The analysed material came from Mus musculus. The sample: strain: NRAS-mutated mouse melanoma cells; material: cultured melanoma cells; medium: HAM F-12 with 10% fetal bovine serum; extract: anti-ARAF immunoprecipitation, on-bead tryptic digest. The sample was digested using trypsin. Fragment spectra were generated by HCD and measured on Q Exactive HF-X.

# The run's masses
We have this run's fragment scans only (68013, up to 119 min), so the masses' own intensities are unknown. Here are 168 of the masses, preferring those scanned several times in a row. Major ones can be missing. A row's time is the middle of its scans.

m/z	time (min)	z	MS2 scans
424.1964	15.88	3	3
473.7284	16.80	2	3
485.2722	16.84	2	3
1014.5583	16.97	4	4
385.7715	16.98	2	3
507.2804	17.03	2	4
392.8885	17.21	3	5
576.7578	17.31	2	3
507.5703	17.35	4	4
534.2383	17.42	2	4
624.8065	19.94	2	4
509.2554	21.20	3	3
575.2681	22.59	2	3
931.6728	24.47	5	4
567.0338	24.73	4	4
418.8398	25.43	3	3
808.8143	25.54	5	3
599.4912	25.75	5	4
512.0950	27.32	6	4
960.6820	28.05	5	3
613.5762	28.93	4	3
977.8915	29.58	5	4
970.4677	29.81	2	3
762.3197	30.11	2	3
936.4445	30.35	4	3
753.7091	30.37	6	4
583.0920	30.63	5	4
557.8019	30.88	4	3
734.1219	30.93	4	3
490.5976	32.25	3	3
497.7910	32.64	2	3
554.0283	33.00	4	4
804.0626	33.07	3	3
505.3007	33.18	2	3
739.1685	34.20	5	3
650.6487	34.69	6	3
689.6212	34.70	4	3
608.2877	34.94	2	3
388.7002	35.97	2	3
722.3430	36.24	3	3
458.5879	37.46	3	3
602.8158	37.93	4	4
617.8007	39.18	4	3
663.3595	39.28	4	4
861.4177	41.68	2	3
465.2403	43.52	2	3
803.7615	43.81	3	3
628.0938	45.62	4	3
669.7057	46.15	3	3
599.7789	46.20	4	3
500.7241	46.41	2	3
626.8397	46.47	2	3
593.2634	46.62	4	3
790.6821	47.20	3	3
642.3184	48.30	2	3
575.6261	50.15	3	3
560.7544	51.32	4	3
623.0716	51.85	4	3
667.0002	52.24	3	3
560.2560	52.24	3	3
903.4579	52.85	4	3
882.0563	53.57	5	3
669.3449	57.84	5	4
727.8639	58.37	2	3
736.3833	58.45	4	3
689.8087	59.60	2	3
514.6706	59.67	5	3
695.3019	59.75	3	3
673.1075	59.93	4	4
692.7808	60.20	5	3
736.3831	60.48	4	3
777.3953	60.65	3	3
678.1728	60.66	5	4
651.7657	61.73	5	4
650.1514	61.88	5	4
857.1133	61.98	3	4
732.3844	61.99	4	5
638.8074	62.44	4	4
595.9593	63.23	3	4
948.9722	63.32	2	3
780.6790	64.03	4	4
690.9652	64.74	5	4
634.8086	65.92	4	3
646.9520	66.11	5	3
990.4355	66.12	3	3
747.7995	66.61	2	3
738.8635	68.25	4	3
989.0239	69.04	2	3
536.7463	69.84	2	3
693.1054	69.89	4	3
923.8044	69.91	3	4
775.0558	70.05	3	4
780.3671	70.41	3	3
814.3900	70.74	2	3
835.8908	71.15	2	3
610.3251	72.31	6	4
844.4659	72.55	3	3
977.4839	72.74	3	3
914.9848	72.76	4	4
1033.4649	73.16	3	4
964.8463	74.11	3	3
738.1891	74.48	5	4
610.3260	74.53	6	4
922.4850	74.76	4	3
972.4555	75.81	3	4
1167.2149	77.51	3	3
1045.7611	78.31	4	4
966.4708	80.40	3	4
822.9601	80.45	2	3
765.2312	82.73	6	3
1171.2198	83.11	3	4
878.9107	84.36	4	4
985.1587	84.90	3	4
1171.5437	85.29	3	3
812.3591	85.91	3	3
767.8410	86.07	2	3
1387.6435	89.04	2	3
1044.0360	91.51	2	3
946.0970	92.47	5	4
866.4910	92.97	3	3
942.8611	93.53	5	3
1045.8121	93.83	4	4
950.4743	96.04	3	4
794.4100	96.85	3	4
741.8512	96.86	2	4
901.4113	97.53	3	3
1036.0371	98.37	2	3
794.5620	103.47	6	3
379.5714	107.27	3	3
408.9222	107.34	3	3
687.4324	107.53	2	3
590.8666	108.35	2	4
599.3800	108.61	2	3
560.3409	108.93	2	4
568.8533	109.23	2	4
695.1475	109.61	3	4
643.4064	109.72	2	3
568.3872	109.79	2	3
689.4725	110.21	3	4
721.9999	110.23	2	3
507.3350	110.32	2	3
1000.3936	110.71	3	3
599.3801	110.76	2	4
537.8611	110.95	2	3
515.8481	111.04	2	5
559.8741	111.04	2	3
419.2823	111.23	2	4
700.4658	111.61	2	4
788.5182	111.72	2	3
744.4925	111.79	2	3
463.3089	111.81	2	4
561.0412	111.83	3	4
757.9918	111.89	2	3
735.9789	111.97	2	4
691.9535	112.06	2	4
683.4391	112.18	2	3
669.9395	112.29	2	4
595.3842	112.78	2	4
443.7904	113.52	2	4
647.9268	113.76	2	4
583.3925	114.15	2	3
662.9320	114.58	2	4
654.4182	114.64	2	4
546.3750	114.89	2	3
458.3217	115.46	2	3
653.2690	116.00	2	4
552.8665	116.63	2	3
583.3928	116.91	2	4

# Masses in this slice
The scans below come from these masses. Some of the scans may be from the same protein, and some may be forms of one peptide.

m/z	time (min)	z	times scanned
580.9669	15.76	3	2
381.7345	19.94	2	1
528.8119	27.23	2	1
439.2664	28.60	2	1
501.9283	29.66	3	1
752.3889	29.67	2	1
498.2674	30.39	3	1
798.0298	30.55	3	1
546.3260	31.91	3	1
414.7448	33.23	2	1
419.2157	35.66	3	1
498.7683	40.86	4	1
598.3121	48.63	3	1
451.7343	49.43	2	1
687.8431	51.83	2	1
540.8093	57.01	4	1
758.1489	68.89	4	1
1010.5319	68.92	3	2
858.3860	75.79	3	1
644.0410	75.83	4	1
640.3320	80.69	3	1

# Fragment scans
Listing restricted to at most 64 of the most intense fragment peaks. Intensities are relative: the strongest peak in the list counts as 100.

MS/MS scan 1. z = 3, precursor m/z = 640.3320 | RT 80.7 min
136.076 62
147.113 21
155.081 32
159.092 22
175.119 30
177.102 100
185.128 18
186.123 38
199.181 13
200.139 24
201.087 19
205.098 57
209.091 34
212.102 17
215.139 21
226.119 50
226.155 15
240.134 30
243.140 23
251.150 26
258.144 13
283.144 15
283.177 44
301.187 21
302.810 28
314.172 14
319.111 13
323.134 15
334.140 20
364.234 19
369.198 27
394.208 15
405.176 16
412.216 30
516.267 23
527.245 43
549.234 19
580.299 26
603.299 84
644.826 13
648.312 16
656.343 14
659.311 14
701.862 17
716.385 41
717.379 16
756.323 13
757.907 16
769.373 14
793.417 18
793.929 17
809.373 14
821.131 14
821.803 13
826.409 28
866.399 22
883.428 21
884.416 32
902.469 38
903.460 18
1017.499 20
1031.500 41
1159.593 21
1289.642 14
Assigned peaks: y1 175.119 | y3 369.198 | y4 516.267 | y5 603.299 | y6 716.385 | y7 902.469 | y8 1031.500 | y9 1159.593 | y9++ 580.299 | y10++ 644.826 | y12++ 757.907 | y13++ 793.417 | b2 205.098 | b3 334.140 | b4 405.176 | a2 177.102 | internal EAL 314.172 | immonium W 159.092
Hits:
1. GFEALIEKEWISFGHR | almost certain, 99%
Source protein: Phosphatidylinositol-3-phosphate phosphatase MTMR1 (Mtmr1, Q9Z2C4)

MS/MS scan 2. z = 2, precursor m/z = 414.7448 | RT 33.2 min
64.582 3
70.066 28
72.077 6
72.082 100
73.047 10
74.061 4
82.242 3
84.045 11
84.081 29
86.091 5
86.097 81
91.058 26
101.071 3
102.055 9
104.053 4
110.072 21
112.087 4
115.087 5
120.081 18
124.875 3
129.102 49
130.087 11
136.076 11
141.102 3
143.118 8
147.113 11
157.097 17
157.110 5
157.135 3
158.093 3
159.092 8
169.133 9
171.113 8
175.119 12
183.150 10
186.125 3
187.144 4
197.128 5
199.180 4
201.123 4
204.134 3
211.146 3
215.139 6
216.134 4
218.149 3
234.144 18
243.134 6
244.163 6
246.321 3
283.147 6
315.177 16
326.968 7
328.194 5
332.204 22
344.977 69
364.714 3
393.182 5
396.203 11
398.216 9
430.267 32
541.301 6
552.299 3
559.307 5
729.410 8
Assigned peaks: y1 147.113 | y2 234.144 | y4 430.267 | y5 559.307 | y7 729.410 | b2 157.097 | y1-NH3 130.087 | y2-H2O 216.134 | y5-H2O 541.301 | a2 129.102 | internal GL-CO 143.118 | internal PV-CO 169.133 | internal GL 171.113 | internal PV 197.128 | internal LE-CO 215.139 | internal LE 243.134 | immonium P 70.066 | immonium V 72.082 | immonium E-H2O 84.045 | immonium K-NH3 84.081 | immonium L/I 86.097 | immonium E 102.055
Hits:
1. VGLEPVSK | almost certain, 99%
Source protein: Nucleic acid dioxygenase ALKBH1 (Alkbh1, P0CB42)

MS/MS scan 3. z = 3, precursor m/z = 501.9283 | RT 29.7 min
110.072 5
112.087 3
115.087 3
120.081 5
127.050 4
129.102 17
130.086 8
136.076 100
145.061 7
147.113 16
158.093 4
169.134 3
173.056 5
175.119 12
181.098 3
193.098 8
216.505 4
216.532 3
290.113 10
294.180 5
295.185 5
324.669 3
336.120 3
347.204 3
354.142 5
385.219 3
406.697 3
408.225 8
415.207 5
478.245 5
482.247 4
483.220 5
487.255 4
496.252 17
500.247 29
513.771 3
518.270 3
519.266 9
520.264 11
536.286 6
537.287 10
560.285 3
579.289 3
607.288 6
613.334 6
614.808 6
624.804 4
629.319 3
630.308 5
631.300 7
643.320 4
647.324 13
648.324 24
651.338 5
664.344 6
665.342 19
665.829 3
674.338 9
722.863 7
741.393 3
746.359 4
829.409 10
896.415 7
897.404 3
Assigned peaks: y1 175.119 | y3 347.204 | y4 478.245 | y5 607.288 | y9++ 560.285 | y10++ 624.804 | y11++ 674.338 | b3 385.219 | b4 500.247 | b5 613.334 | b6 741.393 | b8++ 513.771 | b9++ 579.289 | b10++ 614.808 | y1-NH3 158.093 | y6-NH3 746.359 | y11-NH3++ 665.829 | b2-NH3++ 120.081 | b4-NH3 483.220 | precursor-NH3+++ 496.252 | immonium R-NH3 112.087
Hits:
1. RVEDLQREMATR | almost certain, 99%
Source protein: Phosphatidylinositol-3-phosphate phosphatase MTMR1 (Mtmr1, Q9Z2C4)

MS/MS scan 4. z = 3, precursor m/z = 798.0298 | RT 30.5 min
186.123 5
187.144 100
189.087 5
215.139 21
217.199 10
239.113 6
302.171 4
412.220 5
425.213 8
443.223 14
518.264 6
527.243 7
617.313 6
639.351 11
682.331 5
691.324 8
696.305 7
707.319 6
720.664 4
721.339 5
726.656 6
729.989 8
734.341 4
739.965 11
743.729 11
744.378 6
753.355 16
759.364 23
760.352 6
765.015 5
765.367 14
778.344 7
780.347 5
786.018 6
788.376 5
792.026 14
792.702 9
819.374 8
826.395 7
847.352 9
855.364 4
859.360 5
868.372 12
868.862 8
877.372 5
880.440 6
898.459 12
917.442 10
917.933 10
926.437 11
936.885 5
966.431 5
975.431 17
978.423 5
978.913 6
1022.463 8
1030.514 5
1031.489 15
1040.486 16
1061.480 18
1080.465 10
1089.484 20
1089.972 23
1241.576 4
Assigned peaks: y4 443.223 | y6 639.351 | y9 898.459 | y10++ 518.264 | y12++ 617.313 | y21++ 1089.484 | y21+++ 726.656 | b2 215.139 | b3 302.171 | b17++ 877.372 | b19++ 975.431 | y4-H2O 425.213 | y21-H3PO4++ 1040.486 | y21-H2O++ 1080.465 | b11-H3PO4 1061.480 | b17-H2O++ 868.372 | b17-NH3++ 868.862 | b19-H3PO4++ 926.437 | b19-H2O++ 966.431 | a2 187.144 | precursor-H3PO4+++ 765.367 | precursor-H2O+++ 792.026 | internal TS 189.087 | internal TH 239.113
Hits:
1. TISSSSERGSS(+79.97)PTHSATPVHTSV | about even, 50%
2. TISSSSERGS(+79.97)SPTHSATPVHTSV | less likely, 10%
3. TISSS(+79.97)SERGSSPTHSATPVHTSV | less likely, 10%
4. TISSSS(+79.97)ERGSSPTHSATPVHTSV | less likely, 10%
The site of the modification is ambiguous.
Source protein: Phosphatidylinositol-3-phosphate phosphatase MTMR1 (Mtmr1, Q9Z2C4), if the peptide is right

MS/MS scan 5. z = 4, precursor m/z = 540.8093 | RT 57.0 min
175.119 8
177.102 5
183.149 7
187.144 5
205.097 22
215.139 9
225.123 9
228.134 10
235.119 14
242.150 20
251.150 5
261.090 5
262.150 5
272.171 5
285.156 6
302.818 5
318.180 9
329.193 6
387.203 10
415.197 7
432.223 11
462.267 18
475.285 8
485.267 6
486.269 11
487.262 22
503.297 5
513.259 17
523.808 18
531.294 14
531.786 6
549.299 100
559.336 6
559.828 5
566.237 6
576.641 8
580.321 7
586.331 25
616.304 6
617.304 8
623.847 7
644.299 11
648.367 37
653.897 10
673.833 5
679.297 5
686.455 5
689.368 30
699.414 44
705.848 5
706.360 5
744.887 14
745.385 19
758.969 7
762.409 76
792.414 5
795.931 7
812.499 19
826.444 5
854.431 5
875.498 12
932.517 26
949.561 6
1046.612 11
Assigned peaks: y6 686.455 | y11++ 653.897 | y13++ 758.969 | b4 513.259 | b5 644.299 | b7 854.431 | b10++ 617.304 | b11++ 673.833 | a4 485.267 | a5 616.304 | a7 826.444
Hits:
1. MRPQMPIHQNLKELLAIK | highly likely, 90%
Source protein: Phosphatidylinositol-3-phosphate phosphatase MTMR1 (Mtmr1, Q9Z2C4)
Probably co-isolated: FGLNVSSISR/2 at m/z 540.30, with y1 175.119 | b2 205.097 | y2 262.150 | b3 318.180 | b4 432.223 | y4 462.267 | b5 531.294 | y5 549.299 | y6 648.367 | y7 762.409 | y8 875.498 | y9 932.517

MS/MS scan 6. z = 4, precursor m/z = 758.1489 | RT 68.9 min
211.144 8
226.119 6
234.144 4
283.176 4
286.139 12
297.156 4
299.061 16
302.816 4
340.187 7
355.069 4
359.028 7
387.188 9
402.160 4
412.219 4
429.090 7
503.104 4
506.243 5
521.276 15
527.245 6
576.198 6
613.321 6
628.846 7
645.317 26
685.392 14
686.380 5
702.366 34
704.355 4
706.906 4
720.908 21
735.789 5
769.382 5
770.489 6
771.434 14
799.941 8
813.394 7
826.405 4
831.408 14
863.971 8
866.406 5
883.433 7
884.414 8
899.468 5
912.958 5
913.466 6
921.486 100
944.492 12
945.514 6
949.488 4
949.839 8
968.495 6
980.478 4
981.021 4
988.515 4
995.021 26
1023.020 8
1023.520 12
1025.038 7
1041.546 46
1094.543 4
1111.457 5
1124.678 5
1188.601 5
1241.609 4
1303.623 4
Assigned peaks: y4 506.243 | y6 702.366 | y7 831.408 | y8 944.492 | y9 1041.546 | y9++ 521.276 | y10 1188.601 | b11++ 628.846 | b12++ 685.392 | b13++ 720.908 | b14++ 771.434 | b15++ 799.941 | b16++ 863.971 | b17++ 921.486 | b18++ 995.021 | y7-H2O 813.394 | internal PL 211.144 | internal PLE 340.187 | internal TGQD 402.160
Hits:
1. TARVNMTVRQVLATGQDFPLEPVEETK | highly likely, 90%
Source protein: Nucleic acid dioxygenase ALKBH1 (Alkbh1, P0CB42)

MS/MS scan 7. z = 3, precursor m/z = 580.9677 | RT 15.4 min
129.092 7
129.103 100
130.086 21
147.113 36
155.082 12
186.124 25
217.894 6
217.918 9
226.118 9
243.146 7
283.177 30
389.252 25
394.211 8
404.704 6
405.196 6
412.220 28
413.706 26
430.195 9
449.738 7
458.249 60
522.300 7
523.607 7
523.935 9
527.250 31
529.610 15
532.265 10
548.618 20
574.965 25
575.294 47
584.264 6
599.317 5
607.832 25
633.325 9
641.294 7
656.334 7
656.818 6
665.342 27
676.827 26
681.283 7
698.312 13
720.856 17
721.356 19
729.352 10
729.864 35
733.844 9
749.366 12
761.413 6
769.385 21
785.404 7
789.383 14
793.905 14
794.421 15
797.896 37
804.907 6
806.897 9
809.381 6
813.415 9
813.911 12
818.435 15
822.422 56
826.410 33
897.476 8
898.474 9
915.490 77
Assigned peaks: nothing assigned
Hits: not identified

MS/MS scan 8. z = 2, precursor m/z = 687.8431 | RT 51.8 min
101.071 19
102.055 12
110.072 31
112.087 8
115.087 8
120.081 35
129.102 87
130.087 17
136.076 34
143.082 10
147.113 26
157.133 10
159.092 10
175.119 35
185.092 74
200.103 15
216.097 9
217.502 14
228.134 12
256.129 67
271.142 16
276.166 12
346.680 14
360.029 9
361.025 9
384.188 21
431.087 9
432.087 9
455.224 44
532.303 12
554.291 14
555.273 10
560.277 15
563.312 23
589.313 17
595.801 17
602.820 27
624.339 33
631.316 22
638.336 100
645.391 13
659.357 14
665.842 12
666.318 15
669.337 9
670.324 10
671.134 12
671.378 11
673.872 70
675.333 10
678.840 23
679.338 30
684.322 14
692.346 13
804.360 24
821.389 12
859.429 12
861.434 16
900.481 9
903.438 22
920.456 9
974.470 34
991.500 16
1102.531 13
Assigned peaks: y1 175.119 | y2 276.166 | y4 563.312 | y5 692.346 | y6 821.389 | y7 920.456 | y8 991.500 | y9++ 560.277 | y10++ 595.801 | y11++ 631.316 | b2 185.092 | b3 256.129 | b4 384.188 | b5 455.224 | b6 554.291 | y5-NH3 675.333 | y6-NH3 804.360 | y7-NH3 903.438 | y8-NH3 974.470 | y9-NH3 1102.531 | b7-NH3 666.318 | a3 228.134 | precursor-H2O++ 678.840 | precursor-NH3++ 679.338 | internal AA-CO 115.087 | internal AA 143.082 | internal AQ 200.103 | immonium Q 101.071 | immonium E 102.055 | immonium R-NH3 112.087
Hits:
1. (+42.01)-AAAQAVEEMRTR | almost certain, 99%
Source protein: DNA-directed RNA polymerases I and III subunit RPAC1 (Polr1c, P52432)

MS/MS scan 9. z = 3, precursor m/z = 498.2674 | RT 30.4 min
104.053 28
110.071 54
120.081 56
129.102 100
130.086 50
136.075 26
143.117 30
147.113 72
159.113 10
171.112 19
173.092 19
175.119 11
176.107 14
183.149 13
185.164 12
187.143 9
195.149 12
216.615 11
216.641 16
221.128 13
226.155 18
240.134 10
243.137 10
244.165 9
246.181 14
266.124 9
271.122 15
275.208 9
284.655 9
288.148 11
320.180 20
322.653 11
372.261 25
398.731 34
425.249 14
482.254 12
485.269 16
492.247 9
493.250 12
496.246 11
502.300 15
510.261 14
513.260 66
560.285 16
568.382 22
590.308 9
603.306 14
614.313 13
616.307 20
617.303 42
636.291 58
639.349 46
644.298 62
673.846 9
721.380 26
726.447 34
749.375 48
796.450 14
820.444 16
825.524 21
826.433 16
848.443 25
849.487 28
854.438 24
Against scan 5, this peptide measures about 667.43 Da lighter. Recurring here: scan 5's b4, b5, b7, b10++ and b11++. Shifted by that mass, divided by the ion's charge: scan 5's y11++ to 320.180 (y5++ here), y13++ to 425.249 (y7++ here).
Assigned peaks: y1 147.113 | y4 502.300 | y5 639.349 | y5++ 320.180 | y7 849.487 | y7++ 425.249 | b2 288.148 | b4 513.260 | b5 644.298 | b5++ 322.653 | b7 854.438 | b8++ 496.246 | b9++ 560.285 | b10++ 617.303 | b11++ 673.846 | y1-H2O 129.102 | y1-NH3 130.086 | y4-NH3 485.269 | y4-NH3++ 243.137 | y8-NH3++ 482.254 | b2-NH3 271.122 | a5 616.307 | internal HQ 266.124 | internal IHQN 493.250 | immonium M 104.053 | immonium H 110.071
Hits:
1. MRPQMPIHQNLK | almost certain, 99%
Source protein: Phosphatidylinositol-3-phosphate phosphatase MTMR1 (Mtmr1, Q9Z2C4)

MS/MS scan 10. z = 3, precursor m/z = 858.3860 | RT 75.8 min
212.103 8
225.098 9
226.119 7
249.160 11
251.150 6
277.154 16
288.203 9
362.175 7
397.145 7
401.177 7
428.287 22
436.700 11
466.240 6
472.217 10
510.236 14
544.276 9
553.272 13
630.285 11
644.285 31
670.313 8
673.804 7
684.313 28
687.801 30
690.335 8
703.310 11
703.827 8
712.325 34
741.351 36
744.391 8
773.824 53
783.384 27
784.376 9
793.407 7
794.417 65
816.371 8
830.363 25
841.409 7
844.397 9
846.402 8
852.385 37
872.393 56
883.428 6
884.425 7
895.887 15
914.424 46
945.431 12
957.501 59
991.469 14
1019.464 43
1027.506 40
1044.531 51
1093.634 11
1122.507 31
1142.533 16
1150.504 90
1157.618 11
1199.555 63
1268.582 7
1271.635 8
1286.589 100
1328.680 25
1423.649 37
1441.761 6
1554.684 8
Assigned peaks: y4 466.240 | y5 553.272 | y6 684.313 | y7 783.384 | y8 914.424 | y9 1027.506 | y10 1142.533 | y11 1199.555 | y12 1286.589 | y13 1423.649 | y13++ 712.325 | y14 1554.684 | b3 401.177 | b4 472.217 | b6 670.313 | b7 741.351 | b8 872.393 | b8++ 436.700 | b9 1019.464 | b9++ 510.236 | b10 1150.504 | b11++ 644.285 | b12++ 687.801 | b14++ 773.824 | b15++ 830.363 | b16++ 895.887 | y12-H2O 1268.582 | b7-H2O++ 362.175 | a8 844.397 | a9 991.469 | a10 1122.507 | precursor-H2O+++ 852.385 | internal HS 225.098 | internal HSGD 397.145
Hits:
1. RDEAPTAMFMHSGDIMVMSGFSR | almost certain, 99%
Source protein: Nucleic acid dioxygenase ALKBH1 (Alkbh1, P0CB42)

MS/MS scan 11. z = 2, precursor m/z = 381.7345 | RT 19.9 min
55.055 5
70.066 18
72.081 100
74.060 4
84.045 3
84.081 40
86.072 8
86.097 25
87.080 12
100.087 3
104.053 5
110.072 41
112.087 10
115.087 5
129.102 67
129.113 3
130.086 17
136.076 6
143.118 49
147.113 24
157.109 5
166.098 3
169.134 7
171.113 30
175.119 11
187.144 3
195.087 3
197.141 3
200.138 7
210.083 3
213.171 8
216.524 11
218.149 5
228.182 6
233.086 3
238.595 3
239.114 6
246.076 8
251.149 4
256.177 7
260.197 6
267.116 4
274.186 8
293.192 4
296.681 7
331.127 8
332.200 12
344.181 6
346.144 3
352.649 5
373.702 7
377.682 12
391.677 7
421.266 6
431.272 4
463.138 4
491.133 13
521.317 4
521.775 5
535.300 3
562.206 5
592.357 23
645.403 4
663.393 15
Assigned peaks: y1 147.113 | y2 218.149 | y4 521.317 | y5 592.357 | y5++ 296.681 | y6 663.393 | y6++ 332.200 | b2 171.113 | y1-H2O 129.102 | y1-NH3 130.086 | y2-H2O 200.138 | a2 143.118 | immonium V 72.081 | immonium K-NH3 84.081 | immonium R-NH3 112.087 | immonium R 129.113
Hits:
1. VAAFRAK | almost certain, 99%
Source protein: Phosphatidylinositol-3-phosphate phosphatase MTMR1 (Mtmr1, Q9Z2C4)

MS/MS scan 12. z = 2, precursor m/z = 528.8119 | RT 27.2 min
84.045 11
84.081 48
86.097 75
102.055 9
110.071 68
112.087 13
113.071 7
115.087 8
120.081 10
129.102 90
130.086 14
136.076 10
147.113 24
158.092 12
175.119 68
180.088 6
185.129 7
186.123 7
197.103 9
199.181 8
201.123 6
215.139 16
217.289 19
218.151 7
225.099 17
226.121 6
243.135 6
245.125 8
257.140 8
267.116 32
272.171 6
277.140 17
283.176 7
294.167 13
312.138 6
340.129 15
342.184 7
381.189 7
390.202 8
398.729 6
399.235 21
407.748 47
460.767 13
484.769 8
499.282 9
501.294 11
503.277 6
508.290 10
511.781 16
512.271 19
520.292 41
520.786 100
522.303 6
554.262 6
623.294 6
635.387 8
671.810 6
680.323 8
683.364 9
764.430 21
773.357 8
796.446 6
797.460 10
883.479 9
Assigned peaks: nothing assigned
Hits: no confident match
Some peaks fit a peptide that may have been co-isolated: HRELFLSR/2 at m/z 529.30, with y1 175.119 | b2 294.167 | y4 522.303 | y5 635.387 | b5 683.364 | y6 764.430 | b6 796.446 | b7 883.479

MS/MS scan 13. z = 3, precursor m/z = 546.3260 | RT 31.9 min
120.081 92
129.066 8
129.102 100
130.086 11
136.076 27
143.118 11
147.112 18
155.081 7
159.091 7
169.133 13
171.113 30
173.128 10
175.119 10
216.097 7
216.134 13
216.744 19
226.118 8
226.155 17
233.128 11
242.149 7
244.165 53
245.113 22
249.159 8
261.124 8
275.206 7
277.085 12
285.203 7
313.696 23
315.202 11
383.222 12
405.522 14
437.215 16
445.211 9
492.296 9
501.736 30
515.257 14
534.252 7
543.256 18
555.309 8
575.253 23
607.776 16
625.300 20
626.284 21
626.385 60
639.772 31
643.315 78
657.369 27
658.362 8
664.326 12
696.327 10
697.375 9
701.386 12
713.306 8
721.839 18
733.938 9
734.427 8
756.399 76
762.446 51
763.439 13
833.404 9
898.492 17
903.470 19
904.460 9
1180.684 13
Assigned peaks: y1 147.112 | y2 244.165 | y3 315.202 | y6 626.385 | y6++ 313.696 | y11 1180.684 | y15++ 762.446 | b2 171.113 | b3 242.149 | y1-H2O 129.102 | y1-NH3 130.086 | y2-H2O 226.155 | a2 143.118 | internal GAS 216.097 | internal PKETV 555.309
Hits:
1. LGASKPKETVPTLAPK | almost certain, 99%
Source protein: PEST proteolytic signal-containing nuclear protein (Pcnp, Q6P8I4)
Probably co-isolated: RKPM(+15.99)SQEEM(+15.99)EFIQRGGPE/4 at m/z 546.01, with y2 245.113 | b2 285.203 | y5 515.257 | y6 643.315 | y7 756.399 | y8 903.470

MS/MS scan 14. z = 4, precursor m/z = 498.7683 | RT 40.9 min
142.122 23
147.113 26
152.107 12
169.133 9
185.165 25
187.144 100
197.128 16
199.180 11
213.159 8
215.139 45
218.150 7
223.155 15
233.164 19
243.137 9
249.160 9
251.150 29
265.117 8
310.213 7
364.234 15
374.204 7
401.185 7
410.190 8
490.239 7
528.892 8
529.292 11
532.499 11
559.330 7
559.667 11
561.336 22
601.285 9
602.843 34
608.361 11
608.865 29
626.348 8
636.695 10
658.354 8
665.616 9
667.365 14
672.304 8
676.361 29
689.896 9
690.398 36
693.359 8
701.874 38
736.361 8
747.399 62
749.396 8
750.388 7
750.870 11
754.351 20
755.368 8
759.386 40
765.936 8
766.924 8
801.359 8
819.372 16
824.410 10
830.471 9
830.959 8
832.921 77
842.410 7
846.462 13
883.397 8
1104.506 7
Assigned peaks: y1 147.113 | y2 218.150 | y5 561.336 | y6 676.361 | y7 747.399 | y7++ 374.204 | y8 846.462 | y13++ 701.874 | y14++ 759.386 | y15++ 832.921 | b2 215.139 | y6-H2O 658.354 | y13-NH3++ 693.359 | y14-H2O++ 750.388 | y14-NH3++ 750.870 | y15-NH3++ 824.410 | b2-H2O 197.128 | b3-H2O 310.213 | a2 187.144 | internal FDAR 490.239
Hits:
1. LTIFDARQNSVADTNKAK | almost certain, 99%
Source protein: Phosphatidylinositol-3-phosphate phosphatase MTMR1 (Mtmr1, Q9Z2C4)

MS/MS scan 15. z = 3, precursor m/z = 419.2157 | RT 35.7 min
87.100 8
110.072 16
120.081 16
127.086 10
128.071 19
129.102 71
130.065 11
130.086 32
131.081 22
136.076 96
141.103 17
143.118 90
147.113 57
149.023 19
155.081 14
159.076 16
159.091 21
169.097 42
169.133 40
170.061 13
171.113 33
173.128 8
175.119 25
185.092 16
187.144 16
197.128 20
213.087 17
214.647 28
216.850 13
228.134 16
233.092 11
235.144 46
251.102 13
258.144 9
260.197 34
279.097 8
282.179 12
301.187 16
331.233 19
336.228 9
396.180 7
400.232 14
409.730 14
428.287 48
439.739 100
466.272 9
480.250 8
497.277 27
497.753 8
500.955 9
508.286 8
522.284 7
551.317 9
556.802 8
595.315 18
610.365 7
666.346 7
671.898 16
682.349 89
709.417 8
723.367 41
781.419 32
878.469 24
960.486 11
Assigned peaks: y1 175.119 | y3 466.272 | y4 595.315 | y5 682.349 | y6 781.419 | y7 878.469 | y7++ 439.739 | a2 235.144 | immonium Y 136.076
Hits:
1. VYDPVSEYKR | almost certain, 99%
Source protein: Phosphatidylinositol-3-phosphate phosphatase MTMR1 (Mtmr1, Q9Z2C4)

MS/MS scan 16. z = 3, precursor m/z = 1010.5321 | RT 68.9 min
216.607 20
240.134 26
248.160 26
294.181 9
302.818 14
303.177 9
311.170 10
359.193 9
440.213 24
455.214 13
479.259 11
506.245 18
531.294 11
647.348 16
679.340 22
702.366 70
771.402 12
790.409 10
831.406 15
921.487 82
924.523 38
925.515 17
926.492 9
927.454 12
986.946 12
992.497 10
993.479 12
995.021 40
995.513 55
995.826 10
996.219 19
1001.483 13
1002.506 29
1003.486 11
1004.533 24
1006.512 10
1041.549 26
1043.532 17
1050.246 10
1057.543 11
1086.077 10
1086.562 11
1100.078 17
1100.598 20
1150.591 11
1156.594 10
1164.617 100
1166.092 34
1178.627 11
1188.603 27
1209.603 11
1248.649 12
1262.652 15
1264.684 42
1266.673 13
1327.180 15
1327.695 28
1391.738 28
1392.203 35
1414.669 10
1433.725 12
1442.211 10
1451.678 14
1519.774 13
Same neutral mass as scan 6, in a different charge state and at about the same time. Recurring here: scan 6's b17++, b18++, y4, y6, y7, y9 and y10.
Assigned peaks: y2 248.160 | y4 506.245 | y6 702.366 | y7 831.406 | y9 1041.549 | y10 1188.603 | b17++ 921.487 | b18++ 995.021 | b19++ 1043.532 | b20++ 1100.078 | b21++ 1164.617 | b23++ 1262.652 | b24++ 1327.180 | b25++ 1391.738 | b26++ 1442.211 | y3-H2O 359.193 | y8-H2O 926.492 | y8-NH3 927.454 | y12-NH3 1414.669 | y18-NH3++ 992.497 | b26-NH3++ 1433.725 | precursor-H2O+++ 1004.533 | internal EPVE 455.214
Hits:
1. TARVNMTVRQVLATGQDFPLEPVEETK | highly likely, 90%
Source protein: Nucleic acid dioxygenase ALKBH1 (Alkbh1, P0CB42)

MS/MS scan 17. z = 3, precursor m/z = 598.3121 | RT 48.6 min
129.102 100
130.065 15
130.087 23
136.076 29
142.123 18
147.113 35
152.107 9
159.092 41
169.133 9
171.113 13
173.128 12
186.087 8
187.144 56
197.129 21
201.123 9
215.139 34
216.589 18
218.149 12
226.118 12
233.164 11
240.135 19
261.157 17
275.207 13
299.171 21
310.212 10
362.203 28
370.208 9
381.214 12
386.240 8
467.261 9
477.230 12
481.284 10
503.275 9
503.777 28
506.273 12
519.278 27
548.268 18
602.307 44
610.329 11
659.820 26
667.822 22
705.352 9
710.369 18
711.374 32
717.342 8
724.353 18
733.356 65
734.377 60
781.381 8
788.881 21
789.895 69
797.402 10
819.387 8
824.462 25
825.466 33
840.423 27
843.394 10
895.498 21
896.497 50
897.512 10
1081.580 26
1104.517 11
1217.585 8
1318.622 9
Compared with scan 14, this peptide measures about 199.13 Da lighter. Recurring here: that scan's b2 and y1. Moved by the same mass, divided by the ion's charge: scan 14's y5 to 362.203 (y3 here), y6 to 477.230 (y4 here), y7 to 548.268 (y5 here), y13++ to 602.307 (y11++ here), y14++ to 659.820 (y12++ here).
Assigned peaks: y1 147.113 | y2 261.157 | y3 362.203 | y4 477.230 | y5 548.268 | y11++ 602.307 | y12++ 659.820 | y13++ 733.356 | y14++ 789.895 | y15++ 840.423 | b2 215.139 | y1-H2O 129.102 | y1-NH3 130.087 | y7-NH3 717.342 | y13-H2O++ 724.353 | y14-NH3++ 781.381 | b2-H2O 197.129 | b3-H2O 310.212 | a2 187.144
Hits:
1. LTIFDARQNSVADTNK | almost certain, 99%
Source protein: Phosphatidylinositol-3-phosphate phosphatase MTMR1 (Mtmr1, Q9Z2C4)
Probably co-isolated: LGQALTEVYAK/2 at m/z 596.83, with b2 171.113 | y2 218.149 | b3 299.171 | b4 370.208 | y3 381.214 | y6 710.369

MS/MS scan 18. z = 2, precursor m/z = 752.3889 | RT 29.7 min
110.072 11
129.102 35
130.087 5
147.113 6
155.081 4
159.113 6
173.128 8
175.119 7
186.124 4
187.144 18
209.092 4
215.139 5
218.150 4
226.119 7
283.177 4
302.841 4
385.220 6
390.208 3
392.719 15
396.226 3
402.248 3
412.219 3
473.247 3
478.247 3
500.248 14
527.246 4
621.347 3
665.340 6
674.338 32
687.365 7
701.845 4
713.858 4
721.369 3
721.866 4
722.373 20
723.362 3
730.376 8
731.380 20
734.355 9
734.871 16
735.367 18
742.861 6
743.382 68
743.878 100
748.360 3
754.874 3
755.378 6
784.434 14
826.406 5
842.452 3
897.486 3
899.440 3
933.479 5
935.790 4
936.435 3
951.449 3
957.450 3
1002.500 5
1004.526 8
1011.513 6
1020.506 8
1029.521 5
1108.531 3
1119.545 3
Same neutral mass as scan 3, in a different charge state and at about the same time. The peaks in common include scan 3's b3, b4, y1, y4 and y11++.
Assigned peaks: y1 175.119 | y4 478.247 | y8 1004.526 | y9 1119.545 | y11++ 674.338 | b3 385.220 | b4 500.248 | b7 897.486 | b11++ 665.340 | precursor-H2O++ 743.382 | precursor-NH3++ 743.878
Hits:
1. RVEDLQREMATR | almost certain, 98%
Source protein: Phosphatidylinositol-3-phosphate phosphatase MTMR1 (Mtmr1, Q9Z2C4)

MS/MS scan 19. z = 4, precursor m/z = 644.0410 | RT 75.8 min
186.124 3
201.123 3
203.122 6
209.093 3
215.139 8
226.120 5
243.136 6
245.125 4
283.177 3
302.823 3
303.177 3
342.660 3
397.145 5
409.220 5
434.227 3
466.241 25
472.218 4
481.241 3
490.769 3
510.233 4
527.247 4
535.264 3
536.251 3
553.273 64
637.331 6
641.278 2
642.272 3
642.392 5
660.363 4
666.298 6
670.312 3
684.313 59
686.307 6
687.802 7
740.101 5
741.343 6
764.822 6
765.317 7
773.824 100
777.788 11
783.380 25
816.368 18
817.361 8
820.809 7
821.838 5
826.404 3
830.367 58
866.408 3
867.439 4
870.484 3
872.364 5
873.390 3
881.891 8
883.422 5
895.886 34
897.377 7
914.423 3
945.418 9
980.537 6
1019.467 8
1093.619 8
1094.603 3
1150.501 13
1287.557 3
The same neutral mass as scan 10, in a different charge state and at about the same time. Recurring here: scan 10's b14++, b15++, b16++, y4, y5, y6, y7 and y8.
Assigned peaks: y3 409.220 | y4 466.241 | y5 553.273 | y6 684.313 | y6++ 342.660 | y7 783.380 | y8 914.423 | b4 472.218 | b6 670.312 | b7 741.343 | b9 1019.467 | b9++ 510.233 | b10 1150.501 | b11 1287.557 | b12++ 687.802 | b14++ 773.824 | b15++ 830.367 | b16++ 895.886 | b17++ 945.418 | y2-NH3 245.125 | y5-H2O 535.264 | y5-NH3 536.251 | y6-H2O 666.298 | b14-H2O++ 764.822 | b14-NH3++ 765.317 | internal HSGD 397.145
Hits:
1. RDEAPTAMFMHSGDIMVMSGFSR | almost certain, 99%
Source protein: Nucleic acid dioxygenase ALKBH1 (Alkbh1, P0CB42)

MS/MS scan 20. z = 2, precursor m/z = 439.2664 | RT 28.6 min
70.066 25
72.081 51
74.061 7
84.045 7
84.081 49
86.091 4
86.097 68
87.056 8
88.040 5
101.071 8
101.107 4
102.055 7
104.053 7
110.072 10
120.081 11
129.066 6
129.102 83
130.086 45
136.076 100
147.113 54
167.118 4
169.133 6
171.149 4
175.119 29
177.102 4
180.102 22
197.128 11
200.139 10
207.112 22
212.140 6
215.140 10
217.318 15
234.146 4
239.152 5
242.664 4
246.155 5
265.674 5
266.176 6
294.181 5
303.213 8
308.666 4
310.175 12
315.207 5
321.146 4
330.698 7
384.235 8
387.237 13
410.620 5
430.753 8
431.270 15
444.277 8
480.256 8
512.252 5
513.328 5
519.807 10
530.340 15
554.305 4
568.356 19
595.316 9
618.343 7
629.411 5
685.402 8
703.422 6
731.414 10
Assigned peaks: y1 147.113 | y2 310.175 | b3 384.235 | b5 568.356 | b6 731.414 | y1-H2O 129.102 | y1-NH3 130.086 | a1 87.056 | a2 200.139 | a6 703.422 | precursor-NH3++ 430.753 | immonium K-NH3 84.081 | immonium L/I 86.097 | immonium K 101.107 | immonium Y 136.076
Hits:
1. NLRLAYK | about even, 40%
Source protein: Phosphatidylinositol-3-phosphate phosphatase MTMR1 (Mtmr1, Q9Z2C4), if the peptide is right

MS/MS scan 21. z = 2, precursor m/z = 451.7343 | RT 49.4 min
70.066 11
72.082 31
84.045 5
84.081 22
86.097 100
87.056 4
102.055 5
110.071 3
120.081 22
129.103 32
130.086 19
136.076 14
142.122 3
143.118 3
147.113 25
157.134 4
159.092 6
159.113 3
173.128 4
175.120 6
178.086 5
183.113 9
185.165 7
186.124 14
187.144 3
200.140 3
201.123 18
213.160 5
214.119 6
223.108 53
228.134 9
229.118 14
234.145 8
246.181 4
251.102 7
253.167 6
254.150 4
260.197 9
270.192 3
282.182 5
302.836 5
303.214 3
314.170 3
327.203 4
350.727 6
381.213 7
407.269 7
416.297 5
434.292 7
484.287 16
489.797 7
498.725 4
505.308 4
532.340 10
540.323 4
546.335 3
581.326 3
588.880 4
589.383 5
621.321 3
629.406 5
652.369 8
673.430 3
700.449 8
Assigned peaks: y1 147.113 | y2 234.145 | y3 381.213 | y5 581.326 | y6 652.369 | b2 251.102 | y1-H2O 129.103 | y1-NH3 130.086 | a2 223.108 | internal SL-CO 173.128 | internal SL-H2O 183.113 | internal SL 201.123 | immonium K-NH3 84.081 | immonium L/I 86.097 | immonium F 120.081 | immonium Y 136.076
Hits:
1. SYASLFSK | almost certain, 99%
Source protein: SUMO-activating enzyme subunit 2 (Uba2, Q9Z1F9)

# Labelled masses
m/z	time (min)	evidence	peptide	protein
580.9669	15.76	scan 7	unknown	-
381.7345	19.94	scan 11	VAAFRAK	Mtmr1
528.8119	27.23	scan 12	unknown	-
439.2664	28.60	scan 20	NLRLAYK (only a guess)	Mtmr1, if the peptide is right
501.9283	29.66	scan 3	RVEDLQREMATR	Mtmr1
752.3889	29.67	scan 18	RVEDLQREMATR	Mtmr1
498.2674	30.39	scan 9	MRPQMPIHQNLK	Mtmr1
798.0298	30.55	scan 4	TISSSSERGSS(+79.97)PTHSATPVHTSV (only a guess)	Mtmr1, if the peptide is right
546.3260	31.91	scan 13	LGASKPKETVPTLAPK	Pcnp
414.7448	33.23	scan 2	VGLEPVSK	Alkbh1
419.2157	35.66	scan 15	VYDPVSEYKR	Mtmr1
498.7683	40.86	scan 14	LTIFDARQNSVADTNKAK	Mtmr1
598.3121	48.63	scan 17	LTIFDARQNSVADTNK	Mtmr1
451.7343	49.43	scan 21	SYASLFSK	Uba2
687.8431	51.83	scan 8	(+42.01)-AAAQAVEEMRTR	Polr1c
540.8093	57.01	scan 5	MRPQMPIHQNLKELLAIK	Mtmr1
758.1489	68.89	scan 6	TARVNMTVRQVLATGQDFPLEPVEETK	Alkbh1
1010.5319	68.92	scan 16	TARVNMTVRQVLATGQDFPLEPVEETK	Alkbh1
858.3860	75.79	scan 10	RDEAPTAMFMHSGDIMVMSGFSR	Alkbh1
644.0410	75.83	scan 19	RDEAPTAMFMHSGDIMVMSGFSR	Alkbh1
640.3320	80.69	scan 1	GFEALIEKEWISFGHR	Mtmr1

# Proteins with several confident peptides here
- Scans 1, 3, 5, 9, 11, 14, 15, 17 and 18: 8 peptides of Phosphatidylinositol-3-phosphate phosphatase MTMR1 (Mtmr1, Q9Z2C4). These scans cover residues 233-242, 283-289, 341-358, 469-484, 612-629 and 635-646 of its 669 residues. Scans 4 and 20 may belong here too.
- Scans 2, 6, 10, 16 and 19: 3 peptides of Nucleic acid dioxygenase ALKBH1 (Alkbh1, P0CB42). These scans cover residues 80-87, 261-283 and 336-362 of its 389 residues.